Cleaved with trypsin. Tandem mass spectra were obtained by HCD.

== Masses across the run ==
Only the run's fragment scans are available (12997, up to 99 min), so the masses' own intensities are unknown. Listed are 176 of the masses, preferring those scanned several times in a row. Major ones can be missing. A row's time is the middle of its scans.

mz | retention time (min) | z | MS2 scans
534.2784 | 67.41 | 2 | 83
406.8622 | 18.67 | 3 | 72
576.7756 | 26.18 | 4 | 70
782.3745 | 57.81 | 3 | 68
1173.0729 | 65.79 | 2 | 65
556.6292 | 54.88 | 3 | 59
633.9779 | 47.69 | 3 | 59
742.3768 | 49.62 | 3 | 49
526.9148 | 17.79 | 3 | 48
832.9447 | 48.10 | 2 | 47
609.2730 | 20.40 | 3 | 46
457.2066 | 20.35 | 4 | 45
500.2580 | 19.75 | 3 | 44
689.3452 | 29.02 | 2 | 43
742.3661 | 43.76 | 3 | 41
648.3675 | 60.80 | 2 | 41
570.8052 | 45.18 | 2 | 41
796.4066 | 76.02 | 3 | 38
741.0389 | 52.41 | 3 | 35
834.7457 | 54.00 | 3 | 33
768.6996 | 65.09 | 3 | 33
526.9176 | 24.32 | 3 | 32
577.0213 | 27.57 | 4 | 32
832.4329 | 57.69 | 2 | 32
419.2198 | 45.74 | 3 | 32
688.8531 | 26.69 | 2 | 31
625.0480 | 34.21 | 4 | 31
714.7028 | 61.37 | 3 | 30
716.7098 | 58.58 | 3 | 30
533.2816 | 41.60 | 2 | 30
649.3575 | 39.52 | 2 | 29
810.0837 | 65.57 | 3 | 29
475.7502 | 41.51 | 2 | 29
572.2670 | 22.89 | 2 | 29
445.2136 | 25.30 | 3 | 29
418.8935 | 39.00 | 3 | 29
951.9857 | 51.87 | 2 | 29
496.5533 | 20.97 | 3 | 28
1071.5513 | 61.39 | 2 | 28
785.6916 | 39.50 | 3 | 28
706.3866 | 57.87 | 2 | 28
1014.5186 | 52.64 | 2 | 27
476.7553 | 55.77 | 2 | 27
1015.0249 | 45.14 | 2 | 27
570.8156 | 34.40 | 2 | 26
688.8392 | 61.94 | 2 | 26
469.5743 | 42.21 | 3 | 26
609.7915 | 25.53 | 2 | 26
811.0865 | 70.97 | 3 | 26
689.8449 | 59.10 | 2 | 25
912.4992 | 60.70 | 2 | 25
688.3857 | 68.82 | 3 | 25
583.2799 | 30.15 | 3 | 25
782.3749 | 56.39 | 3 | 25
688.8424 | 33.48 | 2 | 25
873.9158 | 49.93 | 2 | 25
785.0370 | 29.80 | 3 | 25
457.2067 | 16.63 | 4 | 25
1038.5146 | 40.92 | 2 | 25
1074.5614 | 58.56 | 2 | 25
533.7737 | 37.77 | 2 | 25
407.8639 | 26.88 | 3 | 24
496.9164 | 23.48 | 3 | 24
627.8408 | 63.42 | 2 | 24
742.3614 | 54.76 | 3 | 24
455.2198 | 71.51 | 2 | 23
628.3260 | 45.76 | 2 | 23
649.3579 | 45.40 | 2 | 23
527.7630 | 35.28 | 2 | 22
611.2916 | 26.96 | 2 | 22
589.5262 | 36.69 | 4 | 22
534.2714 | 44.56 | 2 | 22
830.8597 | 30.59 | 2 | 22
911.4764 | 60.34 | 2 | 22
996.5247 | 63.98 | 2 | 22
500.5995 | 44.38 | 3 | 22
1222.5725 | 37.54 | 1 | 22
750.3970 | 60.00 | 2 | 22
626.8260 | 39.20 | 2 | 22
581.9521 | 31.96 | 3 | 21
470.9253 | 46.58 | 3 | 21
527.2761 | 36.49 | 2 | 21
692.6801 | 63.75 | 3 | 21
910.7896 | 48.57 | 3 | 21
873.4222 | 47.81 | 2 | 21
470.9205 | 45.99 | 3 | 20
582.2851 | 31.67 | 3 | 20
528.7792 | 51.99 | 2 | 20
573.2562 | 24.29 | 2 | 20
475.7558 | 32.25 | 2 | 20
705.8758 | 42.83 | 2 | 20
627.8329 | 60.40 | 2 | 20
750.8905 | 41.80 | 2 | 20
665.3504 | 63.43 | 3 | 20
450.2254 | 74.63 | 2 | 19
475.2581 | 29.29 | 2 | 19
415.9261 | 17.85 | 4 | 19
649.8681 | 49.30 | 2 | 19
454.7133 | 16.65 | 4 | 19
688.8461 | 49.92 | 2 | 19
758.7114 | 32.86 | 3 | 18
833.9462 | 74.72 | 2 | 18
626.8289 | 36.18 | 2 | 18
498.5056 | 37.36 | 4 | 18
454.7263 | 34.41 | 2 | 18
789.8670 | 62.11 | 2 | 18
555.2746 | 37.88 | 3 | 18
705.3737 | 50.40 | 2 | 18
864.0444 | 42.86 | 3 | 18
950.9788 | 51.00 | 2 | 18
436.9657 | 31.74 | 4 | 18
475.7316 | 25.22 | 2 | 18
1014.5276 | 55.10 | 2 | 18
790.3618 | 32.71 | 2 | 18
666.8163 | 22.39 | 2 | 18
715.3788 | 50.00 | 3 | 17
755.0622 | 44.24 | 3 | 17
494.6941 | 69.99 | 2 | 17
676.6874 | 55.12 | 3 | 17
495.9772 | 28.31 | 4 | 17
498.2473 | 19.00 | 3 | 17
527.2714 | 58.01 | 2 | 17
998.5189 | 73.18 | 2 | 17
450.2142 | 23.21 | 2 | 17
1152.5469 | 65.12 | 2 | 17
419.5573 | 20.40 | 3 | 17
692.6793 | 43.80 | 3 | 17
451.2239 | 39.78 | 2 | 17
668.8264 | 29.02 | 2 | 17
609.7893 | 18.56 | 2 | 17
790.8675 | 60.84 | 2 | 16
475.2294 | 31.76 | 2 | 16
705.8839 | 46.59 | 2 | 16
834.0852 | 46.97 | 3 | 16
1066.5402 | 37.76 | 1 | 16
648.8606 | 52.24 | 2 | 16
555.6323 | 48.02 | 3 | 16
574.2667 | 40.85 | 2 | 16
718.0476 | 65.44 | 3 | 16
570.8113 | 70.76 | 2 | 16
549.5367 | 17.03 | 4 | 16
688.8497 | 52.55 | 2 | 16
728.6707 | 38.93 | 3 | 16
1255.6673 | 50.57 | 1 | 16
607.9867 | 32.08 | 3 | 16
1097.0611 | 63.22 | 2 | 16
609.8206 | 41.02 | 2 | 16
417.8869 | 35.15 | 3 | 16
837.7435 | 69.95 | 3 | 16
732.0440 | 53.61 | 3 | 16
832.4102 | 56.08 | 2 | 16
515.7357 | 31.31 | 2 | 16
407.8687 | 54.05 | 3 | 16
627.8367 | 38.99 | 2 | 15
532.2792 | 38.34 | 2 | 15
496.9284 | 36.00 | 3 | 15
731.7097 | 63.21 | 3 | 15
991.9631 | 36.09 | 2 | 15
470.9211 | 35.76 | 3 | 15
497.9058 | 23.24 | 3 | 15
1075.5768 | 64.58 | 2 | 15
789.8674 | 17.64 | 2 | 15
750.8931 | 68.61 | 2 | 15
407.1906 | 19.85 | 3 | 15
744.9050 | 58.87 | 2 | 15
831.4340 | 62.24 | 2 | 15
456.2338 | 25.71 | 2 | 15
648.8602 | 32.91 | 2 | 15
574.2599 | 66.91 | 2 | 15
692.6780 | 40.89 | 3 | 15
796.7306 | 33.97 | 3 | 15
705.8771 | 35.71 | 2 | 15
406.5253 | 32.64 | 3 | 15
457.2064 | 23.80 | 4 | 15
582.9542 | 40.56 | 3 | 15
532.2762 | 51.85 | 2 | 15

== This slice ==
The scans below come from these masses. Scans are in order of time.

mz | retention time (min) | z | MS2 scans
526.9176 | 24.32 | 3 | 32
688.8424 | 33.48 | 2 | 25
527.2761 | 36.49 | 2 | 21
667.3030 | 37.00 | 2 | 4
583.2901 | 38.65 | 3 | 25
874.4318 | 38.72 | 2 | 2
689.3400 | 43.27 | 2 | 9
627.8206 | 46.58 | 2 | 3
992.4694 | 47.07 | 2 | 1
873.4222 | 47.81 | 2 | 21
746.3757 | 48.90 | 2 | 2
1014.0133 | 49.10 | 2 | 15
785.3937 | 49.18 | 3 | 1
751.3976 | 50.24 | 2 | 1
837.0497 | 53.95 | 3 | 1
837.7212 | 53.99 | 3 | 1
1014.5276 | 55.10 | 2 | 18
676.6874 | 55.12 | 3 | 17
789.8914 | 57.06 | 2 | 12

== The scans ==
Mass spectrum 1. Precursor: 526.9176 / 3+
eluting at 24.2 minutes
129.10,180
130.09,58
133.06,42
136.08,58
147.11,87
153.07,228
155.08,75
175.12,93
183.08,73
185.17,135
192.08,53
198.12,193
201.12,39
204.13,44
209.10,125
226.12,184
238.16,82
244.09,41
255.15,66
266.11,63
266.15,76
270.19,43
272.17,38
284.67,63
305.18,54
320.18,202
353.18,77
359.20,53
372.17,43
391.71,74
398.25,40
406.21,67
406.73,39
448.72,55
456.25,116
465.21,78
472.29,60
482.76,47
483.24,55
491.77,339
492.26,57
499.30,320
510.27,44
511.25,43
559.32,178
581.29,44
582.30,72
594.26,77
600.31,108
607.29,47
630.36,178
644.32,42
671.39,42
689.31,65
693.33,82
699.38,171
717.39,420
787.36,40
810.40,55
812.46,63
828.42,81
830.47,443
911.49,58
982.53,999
Peaks accounted for: no assignments
Interpretation: not identified

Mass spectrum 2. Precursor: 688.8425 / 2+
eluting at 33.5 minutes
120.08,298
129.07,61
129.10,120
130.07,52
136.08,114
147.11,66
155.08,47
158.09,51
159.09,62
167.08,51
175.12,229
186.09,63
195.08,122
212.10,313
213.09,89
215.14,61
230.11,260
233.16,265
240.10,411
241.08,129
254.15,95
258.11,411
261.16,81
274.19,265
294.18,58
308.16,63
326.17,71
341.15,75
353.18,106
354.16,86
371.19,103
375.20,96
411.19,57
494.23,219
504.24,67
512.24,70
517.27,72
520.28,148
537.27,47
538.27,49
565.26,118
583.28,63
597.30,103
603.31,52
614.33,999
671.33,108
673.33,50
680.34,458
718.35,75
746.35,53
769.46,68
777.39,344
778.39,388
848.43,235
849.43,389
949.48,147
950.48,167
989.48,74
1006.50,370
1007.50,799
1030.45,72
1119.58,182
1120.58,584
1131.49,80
Peaks accounted for: 136.08 = immonium Y; 155.08 = PG internal; 158.09 = y1-NH3; 175.12 = y1; 212.10 = PGG internal; 230.11 = a2; 240.10 = b2-H2O; 241.08 = b2-NH3; 258.11 = b2; 274.19 = y2; 341.15 = PGGE internal; 353.18 = b3-H2O; 354.16 = b3-NH3; 371.19 = b3; 411.19 = b4-NH3; 512.24 = b5-NH3; 517.27 = y5; 597.30 = y6-NH3; 614.33 = y6; 777.39 = y7; 848.43 = y8; 949.48 = y9; 950.48 = y9 iso1; 1006.50 = y10; 1119.58 = y11
Interpretation: QEIGTAYPGGEVR
Certainty: confident

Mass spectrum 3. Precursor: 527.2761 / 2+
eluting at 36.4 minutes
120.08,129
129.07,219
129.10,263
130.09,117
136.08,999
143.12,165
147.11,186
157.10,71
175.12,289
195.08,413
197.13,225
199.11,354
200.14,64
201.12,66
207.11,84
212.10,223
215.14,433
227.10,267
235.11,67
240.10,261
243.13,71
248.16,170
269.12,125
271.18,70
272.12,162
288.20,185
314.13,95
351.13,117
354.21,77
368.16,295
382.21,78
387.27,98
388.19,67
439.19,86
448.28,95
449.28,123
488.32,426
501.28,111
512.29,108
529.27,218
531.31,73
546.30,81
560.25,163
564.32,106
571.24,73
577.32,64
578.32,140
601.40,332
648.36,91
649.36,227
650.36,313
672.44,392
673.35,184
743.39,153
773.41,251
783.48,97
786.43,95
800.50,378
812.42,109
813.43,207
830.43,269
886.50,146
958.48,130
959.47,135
Peaks accounted for: 129.10 = y1-H2O; 130.09 = y1-NH3; 136.08 = immonium Y; 147.11 = y1; 215.14 = a2; 243.13 = b2; 248.16 = y2; 388.19 = b3-H2O; 448.28 = y4; 577.32 = y5; 648.36 = y6
Interpretation: ELYAESLTK
Certainty: fairly confident

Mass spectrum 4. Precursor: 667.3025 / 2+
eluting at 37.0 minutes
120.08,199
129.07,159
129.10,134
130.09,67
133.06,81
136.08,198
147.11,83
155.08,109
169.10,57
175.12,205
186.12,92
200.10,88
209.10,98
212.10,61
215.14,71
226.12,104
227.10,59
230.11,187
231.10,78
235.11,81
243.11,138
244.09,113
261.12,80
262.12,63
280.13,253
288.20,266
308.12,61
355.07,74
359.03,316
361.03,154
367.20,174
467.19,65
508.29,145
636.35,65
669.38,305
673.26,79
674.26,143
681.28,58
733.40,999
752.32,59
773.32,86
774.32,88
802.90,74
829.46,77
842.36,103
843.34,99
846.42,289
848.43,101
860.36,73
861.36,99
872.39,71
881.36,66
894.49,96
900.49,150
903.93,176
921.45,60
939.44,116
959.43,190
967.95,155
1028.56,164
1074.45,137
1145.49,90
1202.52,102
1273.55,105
Peaks accounted for: 133.06 = y1; 136.08 = immonium Y; 209.10 = b2; 243.11 = y2-H2O; 244.09 = y2-NH3; 261.12 = y2; 673.26 = b6
Interpretation: HADYADVSLTQN
Certainty: leaning

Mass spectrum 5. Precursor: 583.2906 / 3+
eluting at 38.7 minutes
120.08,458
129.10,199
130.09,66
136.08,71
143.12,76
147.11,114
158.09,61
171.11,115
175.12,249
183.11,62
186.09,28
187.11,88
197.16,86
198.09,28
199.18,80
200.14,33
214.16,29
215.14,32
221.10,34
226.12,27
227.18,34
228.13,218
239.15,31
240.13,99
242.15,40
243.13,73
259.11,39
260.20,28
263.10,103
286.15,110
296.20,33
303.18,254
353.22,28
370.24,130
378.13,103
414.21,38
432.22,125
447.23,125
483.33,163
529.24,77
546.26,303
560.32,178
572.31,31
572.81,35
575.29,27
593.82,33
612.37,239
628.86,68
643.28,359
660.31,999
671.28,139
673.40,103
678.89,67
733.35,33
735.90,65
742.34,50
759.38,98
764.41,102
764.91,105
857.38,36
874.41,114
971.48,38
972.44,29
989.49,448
Peaks accounted for: 120.08 = b2-H2O²⁺; 158.09 = y1-NH3; 175.12 = y1; 199.18 = LL-CO internal; 214.16 = QL-CO internal; 215.14 = LE-CO internal; 227.18 = LL internal; 239.15 = b2-H2O; 240.13 = b2-NH3; 242.15 = QL internal; 243.13 = LE internal; 263.10 = FD internal; 286.15 = y2-NH3; 303.18 = y2; 353.22 = b3-NH3; 370.24 = b3; 378.13 = FDD internal; 414.21 = y3-H2O; 432.22 = y3; 483.33 = b4; 529.24 = y4-NH3; 546.26 = y4; 612.37 = b5; 643.28 = y5-NH3; 660.31 = y5; 759.38 = y6; 857.38 = y7-NH3; 874.41 = y7; 971.48 = b8-H2O; 989.49 = b8
Interpretation: KQLLEFDDVNNEQR
Certainty: confident

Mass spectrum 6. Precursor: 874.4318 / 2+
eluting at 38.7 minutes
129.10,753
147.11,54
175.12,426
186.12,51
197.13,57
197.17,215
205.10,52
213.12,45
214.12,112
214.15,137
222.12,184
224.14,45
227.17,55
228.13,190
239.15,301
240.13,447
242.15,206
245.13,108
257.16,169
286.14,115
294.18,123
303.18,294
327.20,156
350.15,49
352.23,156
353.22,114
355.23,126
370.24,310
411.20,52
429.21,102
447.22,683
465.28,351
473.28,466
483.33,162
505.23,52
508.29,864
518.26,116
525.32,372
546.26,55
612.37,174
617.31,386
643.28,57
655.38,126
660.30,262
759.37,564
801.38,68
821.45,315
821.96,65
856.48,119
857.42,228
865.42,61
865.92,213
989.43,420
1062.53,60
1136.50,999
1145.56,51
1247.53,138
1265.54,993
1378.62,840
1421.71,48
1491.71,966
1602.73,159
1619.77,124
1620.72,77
The same neutral mass as scan 5, in a different charge state and at about the same time. Shared peaks include that scan's b3, b4, b5, y1, y2, y4, y5 and y6.
Peaks accounted for: 175.12 = y1; 186.12 = VN-CO internal; 214.12 = VN internal; 214.15 = QL-CO internal; 227.17 = LL internal; 239.15 = b2-H2O; 240.13 = b2-NH3; 242.15 = QL internal; 257.16 = b2; 303.18 = y2; 352.23 = b3-H2O; 353.22 = b3-NH3; 355.23 = QLL internal; 370.24 = b3; 483.33 = b4; 505.23 = LEFD internal; 546.26 = y4; 612.37 = b5; 643.28 = y5-NH3; 660.30 = y5; 759.37 = y6; 801.38 = y13-H2O²⁺; 865.42 = parent-H2O²⁺; 865.92 = parent-NH3²⁺; 989.43 = y8; 1136.50 = y9; 1247.53 = y10-H2O; 1265.54 = y10; 1378.62 = y11; 1491.71 = y12; 1602.73 = y13-NH3; 1619.77 = y13
Interpretation: KQLLEFDDVNNEQR
Certainty: confident

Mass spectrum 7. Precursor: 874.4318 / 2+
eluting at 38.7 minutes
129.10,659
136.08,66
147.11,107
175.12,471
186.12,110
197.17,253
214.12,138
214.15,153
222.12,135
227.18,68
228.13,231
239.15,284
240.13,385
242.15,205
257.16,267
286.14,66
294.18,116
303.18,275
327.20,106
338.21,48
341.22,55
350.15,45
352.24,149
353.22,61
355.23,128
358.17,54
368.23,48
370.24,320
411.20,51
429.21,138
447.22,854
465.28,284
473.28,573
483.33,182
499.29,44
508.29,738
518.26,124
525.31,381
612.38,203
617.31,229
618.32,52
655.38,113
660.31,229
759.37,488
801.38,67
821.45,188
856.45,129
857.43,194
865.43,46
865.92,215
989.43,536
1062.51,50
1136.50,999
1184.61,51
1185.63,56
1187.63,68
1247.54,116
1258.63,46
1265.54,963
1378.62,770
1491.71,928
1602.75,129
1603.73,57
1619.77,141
The same precursor as scan 6 and at about the same time. The peaks in common include that scan's y5, y6, y8, y9, y10, y11, y12 and y13.
Peaks accounted for: 175.12 = y1; 186.12 = VN-CO internal; 214.12 = VN internal; 214.15 = QL-CO internal; 227.18 = LL internal; 239.15 = b2-H2O; 240.13 = b2-NH3; 242.15 = QL internal; 257.16 = b2; 303.18 = y2; 352.24 = b3-H2O; 353.22 = b3-NH3; 355.23 = QLL internal; 370.24 = b3; 483.33 = b4; 660.31 = y5; 759.37 = y6; 801.38 = y13-H2O²⁺; 856.45 = b7-H2O; 865.43 = parent-H2O²⁺; 865.92 = parent-NH3²⁺; 989.43 = y8; 1136.50 = y9; 1247.54 = y10-H2O; 1265.54 = y10; 1378.62 = y11; 1491.71 = y12; 1602.75 = y13-NH3; 1619.77 = y13
Interpretation: KQLLEFDDVNNEQR
Certainty: confident

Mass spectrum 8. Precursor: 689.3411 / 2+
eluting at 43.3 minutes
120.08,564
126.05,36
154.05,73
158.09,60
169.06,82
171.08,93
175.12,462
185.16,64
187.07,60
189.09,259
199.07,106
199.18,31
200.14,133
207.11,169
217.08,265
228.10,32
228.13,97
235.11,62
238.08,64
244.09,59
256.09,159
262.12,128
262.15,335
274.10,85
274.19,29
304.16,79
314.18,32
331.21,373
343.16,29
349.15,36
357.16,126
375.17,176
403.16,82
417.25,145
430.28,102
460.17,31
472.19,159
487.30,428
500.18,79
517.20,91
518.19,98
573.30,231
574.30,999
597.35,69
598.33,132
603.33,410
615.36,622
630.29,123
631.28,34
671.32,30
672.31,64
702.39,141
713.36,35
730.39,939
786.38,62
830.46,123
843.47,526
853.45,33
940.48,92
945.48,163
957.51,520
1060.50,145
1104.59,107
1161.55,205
Peaks accounted for: 120.08 = immonium F; 158.09 = y1-NH3; 169.06 = b2-H2O; 175.12 = y1; 187.07 = b2; 200.14 = NL-CO internal; 207.11 = SF-CO internal; 228.13 = NL internal; 235.11 = SF internal; 244.09 = DQ internal; 256.09 = b3-H2O; 262.12 = FN internal; 274.10 = b3; 274.19 = y2; 314.18 = y3-NH3; 331.21 = y3; 343.16 = NLD internal; 349.15 = SFN internal; 403.16 = b4-H2O; 430.28 = y4; 487.30 = y5; 517.20 = b5-H2O; 518.19 = b5-NH3; 598.33 = y6-NH3; 615.36 = y6; 630.29 = b6-H2O; 713.36 = y7-NH3; 730.39 = y7; 843.47 = y8; 940.48 = y9-NH3; 957.51 = y9; 1104.59 = y10
Interpretation: EGSFNLDQGVGVR
Certainty: confident

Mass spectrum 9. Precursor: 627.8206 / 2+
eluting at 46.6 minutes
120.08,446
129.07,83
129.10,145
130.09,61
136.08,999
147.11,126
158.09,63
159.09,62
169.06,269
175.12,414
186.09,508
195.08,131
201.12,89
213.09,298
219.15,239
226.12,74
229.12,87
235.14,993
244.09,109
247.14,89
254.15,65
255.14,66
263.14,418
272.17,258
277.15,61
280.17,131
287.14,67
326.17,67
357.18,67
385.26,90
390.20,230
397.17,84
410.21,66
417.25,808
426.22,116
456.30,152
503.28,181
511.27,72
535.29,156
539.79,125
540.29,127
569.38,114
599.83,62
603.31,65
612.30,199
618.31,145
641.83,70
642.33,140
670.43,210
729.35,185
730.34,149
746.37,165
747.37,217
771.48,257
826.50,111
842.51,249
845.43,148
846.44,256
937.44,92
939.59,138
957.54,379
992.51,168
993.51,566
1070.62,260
Peaks accounted for: 120.08 = immonium F; 129.10 = y1-H2O; 130.09 = y1-NH3; 136.08 = immonium Y; 147.11 = y1; 235.14 = a2; 244.09 = GAD internal; 263.14 = b2; 357.18 = QDL internal; 390.20 = y4; 410.21 = b3; 503.28 = y5; 618.31 = y6; 729.35 = y7-NH3; 746.37 = y7; 845.43 = y8; 992.51 = y9; 993.51 = b9
Interpretation: YVFVQDLGADK
Certainty: confident

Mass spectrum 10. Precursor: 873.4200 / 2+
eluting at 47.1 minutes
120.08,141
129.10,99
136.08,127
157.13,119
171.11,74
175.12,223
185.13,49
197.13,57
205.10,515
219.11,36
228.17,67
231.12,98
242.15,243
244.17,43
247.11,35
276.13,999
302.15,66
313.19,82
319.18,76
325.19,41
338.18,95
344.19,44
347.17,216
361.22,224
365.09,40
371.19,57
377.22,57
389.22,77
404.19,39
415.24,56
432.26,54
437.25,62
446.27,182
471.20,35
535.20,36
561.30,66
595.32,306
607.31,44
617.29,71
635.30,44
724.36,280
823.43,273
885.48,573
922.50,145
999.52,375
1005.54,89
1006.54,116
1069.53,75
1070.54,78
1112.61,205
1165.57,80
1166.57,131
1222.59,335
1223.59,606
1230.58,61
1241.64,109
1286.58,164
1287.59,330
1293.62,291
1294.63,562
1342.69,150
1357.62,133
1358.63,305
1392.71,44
Peaks accounted for: 120.08 = immonium F; 136.08 = immonium Y; 175.12 = y1; 205.10 = b2; 242.15 = GAI internal; 276.13 = b3; 313.19 = GAIA internal; 338.18 = y2; 361.22 = a4; 365.09 = GC(+57.02)M(+15.99) internal; 389.22 = b4; 437.25 = y3; 595.32 = y5; 724.36 = y6; 823.43 = y7; 922.50 = y8; 1005.54 = y9-CH4SO; 1069.53 = y9; 1070.54 = y9 iso1; 1165.57 = y10-CH4SO; 1222.59 = y11-CH4SO; 1286.58 = y11; 1293.62 = y12-CH4SO; 1357.62 = y12
Interpretation: FGAIAGC(+57.02)M(+15.99)VVEGTVYR
Certainty: confident

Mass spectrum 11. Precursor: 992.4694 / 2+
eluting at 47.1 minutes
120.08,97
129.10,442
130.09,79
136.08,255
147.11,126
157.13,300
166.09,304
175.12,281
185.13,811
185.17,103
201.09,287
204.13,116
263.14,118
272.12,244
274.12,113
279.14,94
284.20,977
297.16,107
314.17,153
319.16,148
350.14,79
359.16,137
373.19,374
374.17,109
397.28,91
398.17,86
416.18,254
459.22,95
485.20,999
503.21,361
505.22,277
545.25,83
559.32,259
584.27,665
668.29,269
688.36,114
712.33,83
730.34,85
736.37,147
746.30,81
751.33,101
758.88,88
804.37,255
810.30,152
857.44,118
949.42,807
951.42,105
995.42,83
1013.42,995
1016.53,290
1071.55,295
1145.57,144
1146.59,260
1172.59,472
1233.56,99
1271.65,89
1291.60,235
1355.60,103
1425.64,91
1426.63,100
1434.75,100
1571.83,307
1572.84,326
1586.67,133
Peaks accounted for: 136.08 = immonium Y; 175.12 = y1; 201.09 = b2; 373.19 = y3-H2O; 374.17 = y3-NH3; 1071.55 = y10; 1172.59 = y11; 1271.65 = y12; 1434.75 = y13
Interpretation: AEYGEYVTGPEVINAESR
Certainty: leaning

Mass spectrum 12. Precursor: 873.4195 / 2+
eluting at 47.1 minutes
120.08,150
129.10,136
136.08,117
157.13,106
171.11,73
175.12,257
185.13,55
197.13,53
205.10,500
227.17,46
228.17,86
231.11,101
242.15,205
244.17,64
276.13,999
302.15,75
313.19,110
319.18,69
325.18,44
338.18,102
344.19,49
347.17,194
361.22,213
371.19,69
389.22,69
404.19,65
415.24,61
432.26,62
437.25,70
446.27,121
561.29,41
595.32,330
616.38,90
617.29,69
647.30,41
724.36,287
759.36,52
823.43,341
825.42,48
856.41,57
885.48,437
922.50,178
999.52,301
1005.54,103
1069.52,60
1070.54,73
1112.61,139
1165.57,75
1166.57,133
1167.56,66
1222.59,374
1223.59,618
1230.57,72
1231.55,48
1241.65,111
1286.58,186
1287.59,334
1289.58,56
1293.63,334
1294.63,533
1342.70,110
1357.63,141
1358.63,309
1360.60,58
Same precursor as scan 10 and at about the same time. The peaks in common include scan 10's y2, y3, y5, y6, y7, y8, y11 and y12.
Peaks accounted for: 120.08 = immonium F; 136.08 = immonium Y; 175.12 = y1; 205.10 = b2; 242.15 = GAI internal; 276.13 = b3; 313.19 = GAIA internal; 338.18 = y2; 361.22 = a4; 389.22 = b4; 437.25 = y3; 595.32 = y5; 724.36 = y6; 823.43 = y7; 922.50 = y8; 1005.54 = y9-CH4SO; 1165.57 = y10-CH4SO; 1222.59 = y11-CH4SO; 1286.58 = y11; 1293.63 = y12-CH4SO; 1357.63 = y12
Interpretation: FGAIAGC(+57.02)M(+15.99)VVEGTVYR
Certainty: confident

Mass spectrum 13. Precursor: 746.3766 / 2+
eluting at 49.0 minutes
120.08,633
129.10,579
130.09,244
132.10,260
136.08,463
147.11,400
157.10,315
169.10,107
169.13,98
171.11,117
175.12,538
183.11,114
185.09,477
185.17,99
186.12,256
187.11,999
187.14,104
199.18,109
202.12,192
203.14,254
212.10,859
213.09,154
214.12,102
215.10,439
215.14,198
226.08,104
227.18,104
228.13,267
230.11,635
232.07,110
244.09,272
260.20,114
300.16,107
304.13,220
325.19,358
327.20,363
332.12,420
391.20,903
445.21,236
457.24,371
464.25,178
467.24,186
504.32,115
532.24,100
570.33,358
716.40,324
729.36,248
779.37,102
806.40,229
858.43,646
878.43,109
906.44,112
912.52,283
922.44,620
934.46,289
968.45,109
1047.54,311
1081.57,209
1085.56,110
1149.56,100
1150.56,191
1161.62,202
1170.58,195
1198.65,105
Peaks accounted for: 120.08 = immonium F; 129.10 = y1-H2O; 130.09 = y1-NH3; 147.11 = y1; 202.12 = a2; 212.10 = b2-H2O; 230.11 = b2; 325.19 = b3-H2O; 327.20 = y3-CH4SO; 391.20 = y3; 457.24 = b4; 532.24 = PDTAF internal; 570.33 = b5; 858.43 = y8-CH4SO; 922.44 = y8; 1085.56 = y10-CH4SO; 1149.56 = y10; 1198.65 = y11-CH4SO
Interpretation: (+57.02)-ATLNLPDTAFPM(+15.99)K
Certainty: leaning

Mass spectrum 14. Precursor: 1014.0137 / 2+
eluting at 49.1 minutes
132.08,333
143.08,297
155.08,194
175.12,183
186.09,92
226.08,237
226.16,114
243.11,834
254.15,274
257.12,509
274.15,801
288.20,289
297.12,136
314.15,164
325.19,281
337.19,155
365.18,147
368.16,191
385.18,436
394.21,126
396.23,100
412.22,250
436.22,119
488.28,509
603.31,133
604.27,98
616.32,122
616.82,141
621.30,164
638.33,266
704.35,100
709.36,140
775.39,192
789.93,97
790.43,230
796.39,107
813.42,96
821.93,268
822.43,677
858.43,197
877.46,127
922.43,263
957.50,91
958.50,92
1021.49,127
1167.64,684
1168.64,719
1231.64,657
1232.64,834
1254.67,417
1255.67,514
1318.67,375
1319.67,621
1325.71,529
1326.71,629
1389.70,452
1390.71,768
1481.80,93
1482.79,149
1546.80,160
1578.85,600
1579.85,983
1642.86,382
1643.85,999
Peaks accounted for: no assignments
Interpretation: no reliable match

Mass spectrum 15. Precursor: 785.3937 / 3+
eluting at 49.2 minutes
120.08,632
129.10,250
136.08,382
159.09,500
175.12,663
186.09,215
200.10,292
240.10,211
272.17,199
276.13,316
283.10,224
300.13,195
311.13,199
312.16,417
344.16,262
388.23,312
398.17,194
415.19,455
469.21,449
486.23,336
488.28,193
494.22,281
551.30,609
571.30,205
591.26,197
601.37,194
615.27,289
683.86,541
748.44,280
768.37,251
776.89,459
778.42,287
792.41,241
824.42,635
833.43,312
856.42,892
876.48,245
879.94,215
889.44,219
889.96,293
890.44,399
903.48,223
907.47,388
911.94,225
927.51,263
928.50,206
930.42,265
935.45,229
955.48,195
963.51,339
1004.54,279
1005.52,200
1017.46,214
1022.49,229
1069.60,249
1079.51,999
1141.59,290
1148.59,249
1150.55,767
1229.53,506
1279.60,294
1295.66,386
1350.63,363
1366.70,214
Peaks accounted for: 120.08 = immonium F; 175.12 = y1; 283.10 = b3-NH3; 300.13 = b3; 571.30 = y10²⁺; 683.86 = y12²⁺; 768.37 = b14-NH3²⁺; 776.89 = y14²⁺; 824.42 = y15-H2O²⁺; 833.43 = y15²⁺; 889.96 = y16²⁺; 903.48 = y8; 1004.54 = y9; 1141.59 = y10; 1350.63 = b12; 1366.70 = y12
Interpretation: GNQFELIGEPQHTTSAENLLR
Certainty: fairly confident

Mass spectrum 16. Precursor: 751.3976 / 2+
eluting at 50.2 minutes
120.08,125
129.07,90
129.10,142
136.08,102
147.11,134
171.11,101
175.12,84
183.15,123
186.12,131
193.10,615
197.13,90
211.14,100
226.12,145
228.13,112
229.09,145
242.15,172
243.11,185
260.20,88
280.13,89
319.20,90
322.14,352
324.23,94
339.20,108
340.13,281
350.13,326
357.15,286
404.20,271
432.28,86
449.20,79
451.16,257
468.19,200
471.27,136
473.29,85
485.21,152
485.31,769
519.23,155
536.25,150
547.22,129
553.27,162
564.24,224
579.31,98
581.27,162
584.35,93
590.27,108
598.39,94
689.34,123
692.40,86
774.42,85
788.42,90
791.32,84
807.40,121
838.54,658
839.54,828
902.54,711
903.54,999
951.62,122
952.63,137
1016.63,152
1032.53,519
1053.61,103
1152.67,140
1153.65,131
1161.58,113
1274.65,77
Peaks accounted for: 120.08 = immonium F; 171.11 = b2; 175.12 = y1; 242.15 = b3; 519.23 = y4; 590.27 = y5; 689.34 = y6; 788.42 = y7; 1032.53 = y9; 1161.58 = y10
Interpretation: LGAVEPFVVAPC(+57.02)SR
Certainty: fairly confident
Probably mixed in: GANNQIPIIM(+15.99)LTAK, 2+, precursor 750.42. Ions: 129.07 = b2; 147.11 = y1; 243.11 = b3; 319.20 = y3; 357.15 = b4; 432.28 = y4; 485.21 = b5; 692.40 = y6; 902.54 = y8

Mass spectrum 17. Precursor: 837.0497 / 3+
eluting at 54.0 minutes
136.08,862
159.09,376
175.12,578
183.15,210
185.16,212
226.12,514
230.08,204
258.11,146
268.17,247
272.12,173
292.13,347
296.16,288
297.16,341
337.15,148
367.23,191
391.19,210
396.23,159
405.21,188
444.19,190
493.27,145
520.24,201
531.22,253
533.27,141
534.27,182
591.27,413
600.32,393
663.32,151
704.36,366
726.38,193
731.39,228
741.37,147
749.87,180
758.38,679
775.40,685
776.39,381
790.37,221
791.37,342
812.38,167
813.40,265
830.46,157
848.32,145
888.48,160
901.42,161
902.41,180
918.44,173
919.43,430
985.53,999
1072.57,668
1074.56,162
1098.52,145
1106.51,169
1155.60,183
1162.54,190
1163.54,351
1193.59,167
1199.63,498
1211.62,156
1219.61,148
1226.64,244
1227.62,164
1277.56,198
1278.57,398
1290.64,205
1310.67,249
Peaks accounted for: 136.08 = immonium Y; 159.09 = immonium W; 175.12 = y1; 226.12 = QP internal; 258.11 = QE internal; 292.13 = YQ internal; 297.16 = PQA internal; 391.19 = y3; 444.19 = PQAM(+15.99) internal; 493.27 = y9²⁺; 520.24 = y4; 531.22 = QESW internal; 591.27 = y5; 704.36 = y6; 726.38 = y14-CH4SO²⁺; 758.38 = y14²⁺; 775.40 = y7; 813.40 = y15-H2O²⁺; 848.32 = b7-H2O; 888.48 = y8; 985.53 = y9; 1072.57 = y10; 1155.60 = y11-CH4SO; 1219.61 = y11; 1226.64 = y12-CH4SO; 1290.64 = y12
Interpretation: GDYQESWQPQAM(+15.99)SPIALAESER
Certainty: confident

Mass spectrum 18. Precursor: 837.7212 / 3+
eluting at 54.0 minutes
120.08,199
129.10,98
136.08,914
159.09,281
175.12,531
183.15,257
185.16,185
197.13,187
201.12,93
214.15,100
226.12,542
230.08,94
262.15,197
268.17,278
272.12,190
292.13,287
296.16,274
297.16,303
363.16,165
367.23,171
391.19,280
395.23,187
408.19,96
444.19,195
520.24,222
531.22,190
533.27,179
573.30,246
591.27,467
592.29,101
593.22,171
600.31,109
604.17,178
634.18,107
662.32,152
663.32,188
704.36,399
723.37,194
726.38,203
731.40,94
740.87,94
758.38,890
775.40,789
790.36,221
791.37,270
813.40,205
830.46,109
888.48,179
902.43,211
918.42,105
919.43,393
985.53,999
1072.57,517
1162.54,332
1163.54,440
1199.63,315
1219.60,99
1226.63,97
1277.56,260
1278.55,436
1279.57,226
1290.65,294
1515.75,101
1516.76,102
Peaks accounted for: 136.08 = immonium Y; 159.09 = immonium W; 175.12 = y1; 226.12 = QP internal; 292.13 = YQ internal; 297.16 = PQA internal; 391.19 = y3; 444.19 = PQAM(+15.99) internal; 520.24 = y4; 531.22 = QESW internal; 591.27 = y5; 593.22 = b5; 704.36 = y6; 726.38 = y14-CH4SO²⁺; 758.38 = y14²⁺; 775.40 = y7; 813.40 = y15-H2O²⁺; 888.48 = y8; 985.53 = y9; 1072.57 = y10; 1219.60 = y11; 1290.65 = y12; 1515.75 = y14; 1516.76 = y14 iso1
Interpretation: GDYQESWQPQAM(+15.99)SPIALAESER via the M+2 peak
Certainty: fairly confident

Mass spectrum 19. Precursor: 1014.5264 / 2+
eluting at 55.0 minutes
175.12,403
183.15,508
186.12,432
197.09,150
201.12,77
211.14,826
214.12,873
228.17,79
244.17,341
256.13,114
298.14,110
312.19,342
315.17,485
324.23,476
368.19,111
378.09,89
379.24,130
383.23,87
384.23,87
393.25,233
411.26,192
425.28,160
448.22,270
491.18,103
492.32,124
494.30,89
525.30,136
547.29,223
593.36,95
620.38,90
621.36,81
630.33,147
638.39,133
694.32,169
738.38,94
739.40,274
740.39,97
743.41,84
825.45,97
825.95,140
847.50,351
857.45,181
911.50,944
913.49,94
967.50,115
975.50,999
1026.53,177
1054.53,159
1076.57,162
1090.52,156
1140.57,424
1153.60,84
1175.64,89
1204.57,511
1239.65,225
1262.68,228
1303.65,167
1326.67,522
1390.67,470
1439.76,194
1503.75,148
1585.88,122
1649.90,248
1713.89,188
Peaks accounted for: 183.15 = PI-CO internal; 186.12 = a2; 197.09 = b2-NH3; 201.12 = VT internal; 211.14 = PI internal; 214.12 = b2; 244.17 = y2; 298.14 = b3-NH3; 312.19 = TPI internal; 315.17 = b3; 324.23 = PIL internal; 384.23 = y4-CH4SO; 411.26 = VTPI internal; 425.28 = TPIL internal; 448.22 = y4; 525.30 = b5; 547.29 = y5; 620.38 = b6-H2O; 621.36 = b6-NH3; 630.33 = y6-CH4SO; 638.39 = b6; 694.32 = y6; 743.41 = y7-CH4SO; 825.45 = y16-CH4SO²⁺; 825.95 = y16-CH4SO²⁺ iso1; 857.45 = y16²⁺; 911.50 = y9-CH4SO; 975.50 = y9; 1026.53 = y10-CH4SO; 1090.52 = y10; 1140.57 = y11-CH4SO; 1204.57 = y11; 1303.65 = y12; 1326.67 = y13-CH4SO; 1390.67 = y13; 1439.76 = y14-CH4SO; 1503.75 = y14; 1649.90 = y16-CH4SO; 1713.89 = y16
Interpretation: NVTPILSVNDPALM(+15.99)VGM(+15.99)PK
Certainty: confident

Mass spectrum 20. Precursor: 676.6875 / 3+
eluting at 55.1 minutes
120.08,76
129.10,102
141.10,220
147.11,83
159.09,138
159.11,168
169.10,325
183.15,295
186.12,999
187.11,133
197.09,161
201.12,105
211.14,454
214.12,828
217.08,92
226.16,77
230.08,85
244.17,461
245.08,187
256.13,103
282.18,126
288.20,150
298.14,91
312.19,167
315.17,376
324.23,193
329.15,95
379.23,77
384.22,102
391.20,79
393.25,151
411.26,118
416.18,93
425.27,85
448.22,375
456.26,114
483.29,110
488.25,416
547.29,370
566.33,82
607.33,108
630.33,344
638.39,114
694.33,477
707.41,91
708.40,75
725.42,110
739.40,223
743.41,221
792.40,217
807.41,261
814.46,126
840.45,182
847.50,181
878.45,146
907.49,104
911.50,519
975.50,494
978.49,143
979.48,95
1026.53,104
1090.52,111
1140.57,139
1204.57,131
Same neutral mass as scan 19, in a different charge state and at about the same time. Shared peaks include that scan's b6, y2, y4, y5, y6, y9, y10 and y11.
Peaks accounted for: 129.10 = y1-H2O; 141.10 = PA-CO internal; 147.11 = y1; 159.11 = SV-CO internal; 169.10 = PA internal; 183.15 = PI-CO internal; 186.12 = a2; 187.11 = SV internal; 197.09 = b2-NH3; 201.12 = VT internal; 211.14 = PI internal; 214.12 = b2; 226.16 = y2-H2O; 230.08 = ND internal; 244.17 = y2; 282.18 = PAL internal; 298.14 = b3-NH3; 312.19 = TPI internal; 315.17 = b3; 324.23 = PIL internal; 329.15 = VND internal; 384.22 = y4-CH4SO; 391.20 = y3; 411.26 = VTPI internal; 416.18 = SVND internal; 425.27 = TPIL internal; 448.22 = y4; 456.26 = y9-CH4SO²⁺; 483.29 = y5-CH4SO; 488.25 = y9²⁺; 547.29 = y5; 630.33 = y6-CH4SO; 638.39 = b6; 694.33 = y6; 707.41 = b7-H2O; 725.42 = b7; 743.41 = y7-CH4SO; 807.41 = y7; 814.46 = y8-CH4SO; 878.45 = y8; 911.50 = y9-CH4SO; 975.50 = y9; 1026.53 = y10-CH4SO; 1090.52 = y10; 1140.57 = y11-CH4SO; 1204.57 = y11
Interpretation: NVTPILSVNDPALM(+15.99)VGM(+15.99)PK
Certainty: confident

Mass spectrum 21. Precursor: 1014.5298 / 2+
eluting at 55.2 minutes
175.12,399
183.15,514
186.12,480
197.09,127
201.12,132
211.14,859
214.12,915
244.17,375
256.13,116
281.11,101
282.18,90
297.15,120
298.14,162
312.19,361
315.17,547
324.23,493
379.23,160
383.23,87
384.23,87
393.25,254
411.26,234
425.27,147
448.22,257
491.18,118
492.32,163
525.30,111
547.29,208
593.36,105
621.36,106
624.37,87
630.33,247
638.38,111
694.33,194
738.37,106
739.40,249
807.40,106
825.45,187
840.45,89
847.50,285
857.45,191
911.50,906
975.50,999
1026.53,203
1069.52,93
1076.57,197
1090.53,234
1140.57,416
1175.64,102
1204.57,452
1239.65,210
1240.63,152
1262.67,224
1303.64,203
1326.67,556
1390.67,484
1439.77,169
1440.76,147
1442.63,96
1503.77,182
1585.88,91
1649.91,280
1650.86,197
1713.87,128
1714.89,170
Same neutral mass as scan 20, at another charge and at about the same time. The peaks in common include that scan's y2, y4, y5, y6, y7, y9, y10 and y11.
Peaks accounted for: 183.15 = PI-CO internal; 186.12 = a2; 197.09 = b2-NH3; 201.12 = VT internal; 211.14 = PI internal; 214.12 = b2; 244.17 = y2; 282.18 = PAL internal; 297.15 = b3-H2O; 298.14 = b3-NH3; 312.19 = TPI internal; 315.17 = b3; 324.23 = PIL internal; 384.23 = y4-CH4SO; 411.26 = VTPI internal; 425.27 = TPIL internal; 448.22 = y4; 525.30 = b5; 547.29 = y5; 621.36 = b6-NH3; 624.37 = PILSVN internal; 630.33 = y6-CH4SO; 694.33 = y6; 807.40 = y7; 825.45 = y16-CH4SO²⁺; 857.45 = y16²⁺; 911.50 = y9-CH4SO; 975.50 = y9; 1026.53 = y10-CH4SO; 1090.53 = y10; 1140.57 = y11-CH4SO; 1204.57 = y11; 1303.64 = y12; 1326.67 = y13-CH4SO; 1390.67 = y13; 1503.77 = y14; 1713.87 = y16
Interpretation: NVTPILSVNDPALM(+15.99)VGM(+15.99)PK
Certainty: confident

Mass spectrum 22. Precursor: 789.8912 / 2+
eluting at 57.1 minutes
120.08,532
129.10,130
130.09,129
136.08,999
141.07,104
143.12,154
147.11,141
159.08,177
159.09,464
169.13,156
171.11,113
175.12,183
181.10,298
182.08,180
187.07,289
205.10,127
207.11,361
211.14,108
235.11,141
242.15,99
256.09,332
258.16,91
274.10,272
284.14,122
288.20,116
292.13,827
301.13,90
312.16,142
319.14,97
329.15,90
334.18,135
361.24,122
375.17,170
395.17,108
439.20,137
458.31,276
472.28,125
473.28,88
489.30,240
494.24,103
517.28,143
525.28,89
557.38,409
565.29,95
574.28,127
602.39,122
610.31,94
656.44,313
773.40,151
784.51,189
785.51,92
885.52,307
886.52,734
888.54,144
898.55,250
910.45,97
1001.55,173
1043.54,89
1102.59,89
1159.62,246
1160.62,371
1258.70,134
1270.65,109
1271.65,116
Peaks accounted for: 120.08 = immonium F; 129.10 = y1-H2O; 130.09 = y1-NH3; 147.11 = y1; 159.08 = a2; 159.09 = immonium W; 187.07 = b2; 256.09 = b3-H2O; 274.10 = b3; 292.13 = SFG internal; 361.24 = y3; 472.28 = y4-NH3; 489.30 = y4; 525.28 = PWIQ internal; 602.39 = y5; 885.52 = y7
Interpretation: ADSFGTDPWIQTLK
Certainty: confident

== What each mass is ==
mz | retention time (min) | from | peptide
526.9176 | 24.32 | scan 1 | unknown
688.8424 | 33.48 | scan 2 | QEIGTAYPGGEVR
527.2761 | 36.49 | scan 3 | ELYAESLTK
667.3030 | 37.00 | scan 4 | HADYADVSLTQN (uncertain)
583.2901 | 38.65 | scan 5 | KQLLEFDDVNNEQR
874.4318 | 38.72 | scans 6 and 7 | KQLLEFDDVNNEQR
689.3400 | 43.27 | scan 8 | EGSFNLDQGVGVR
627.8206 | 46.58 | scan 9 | YVFVQDLGADK
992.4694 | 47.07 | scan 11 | AEYGEYVTGPEVINAESR (uncertain)
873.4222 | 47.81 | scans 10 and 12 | FGAIAGC(+57.02)M(+15.99)VVEGTVYR
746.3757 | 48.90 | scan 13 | (+57.02)-ATLNLPDTAFPM(+15.99)K (uncertain)
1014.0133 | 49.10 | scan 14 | unknown
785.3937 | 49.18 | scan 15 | GNQFELIGEPQHTTSAENLLR
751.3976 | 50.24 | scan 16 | LGAVEPFVVAPC(+57.02)SR
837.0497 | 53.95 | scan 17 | GDYQESWQPQAM(+15.99)SPIALAESER
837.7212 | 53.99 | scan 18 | GDYQESWQPQAM(+15.99)SPIALAESER via the M+2 peak
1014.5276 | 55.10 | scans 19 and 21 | NVTPILSVNDPALM(+15.99)VGM(+15.99)PK
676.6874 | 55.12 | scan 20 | NVTPILSVNDPALM(+15.99)VGM(+15.99)PK
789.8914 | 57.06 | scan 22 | ADSFGTDPWIQTLK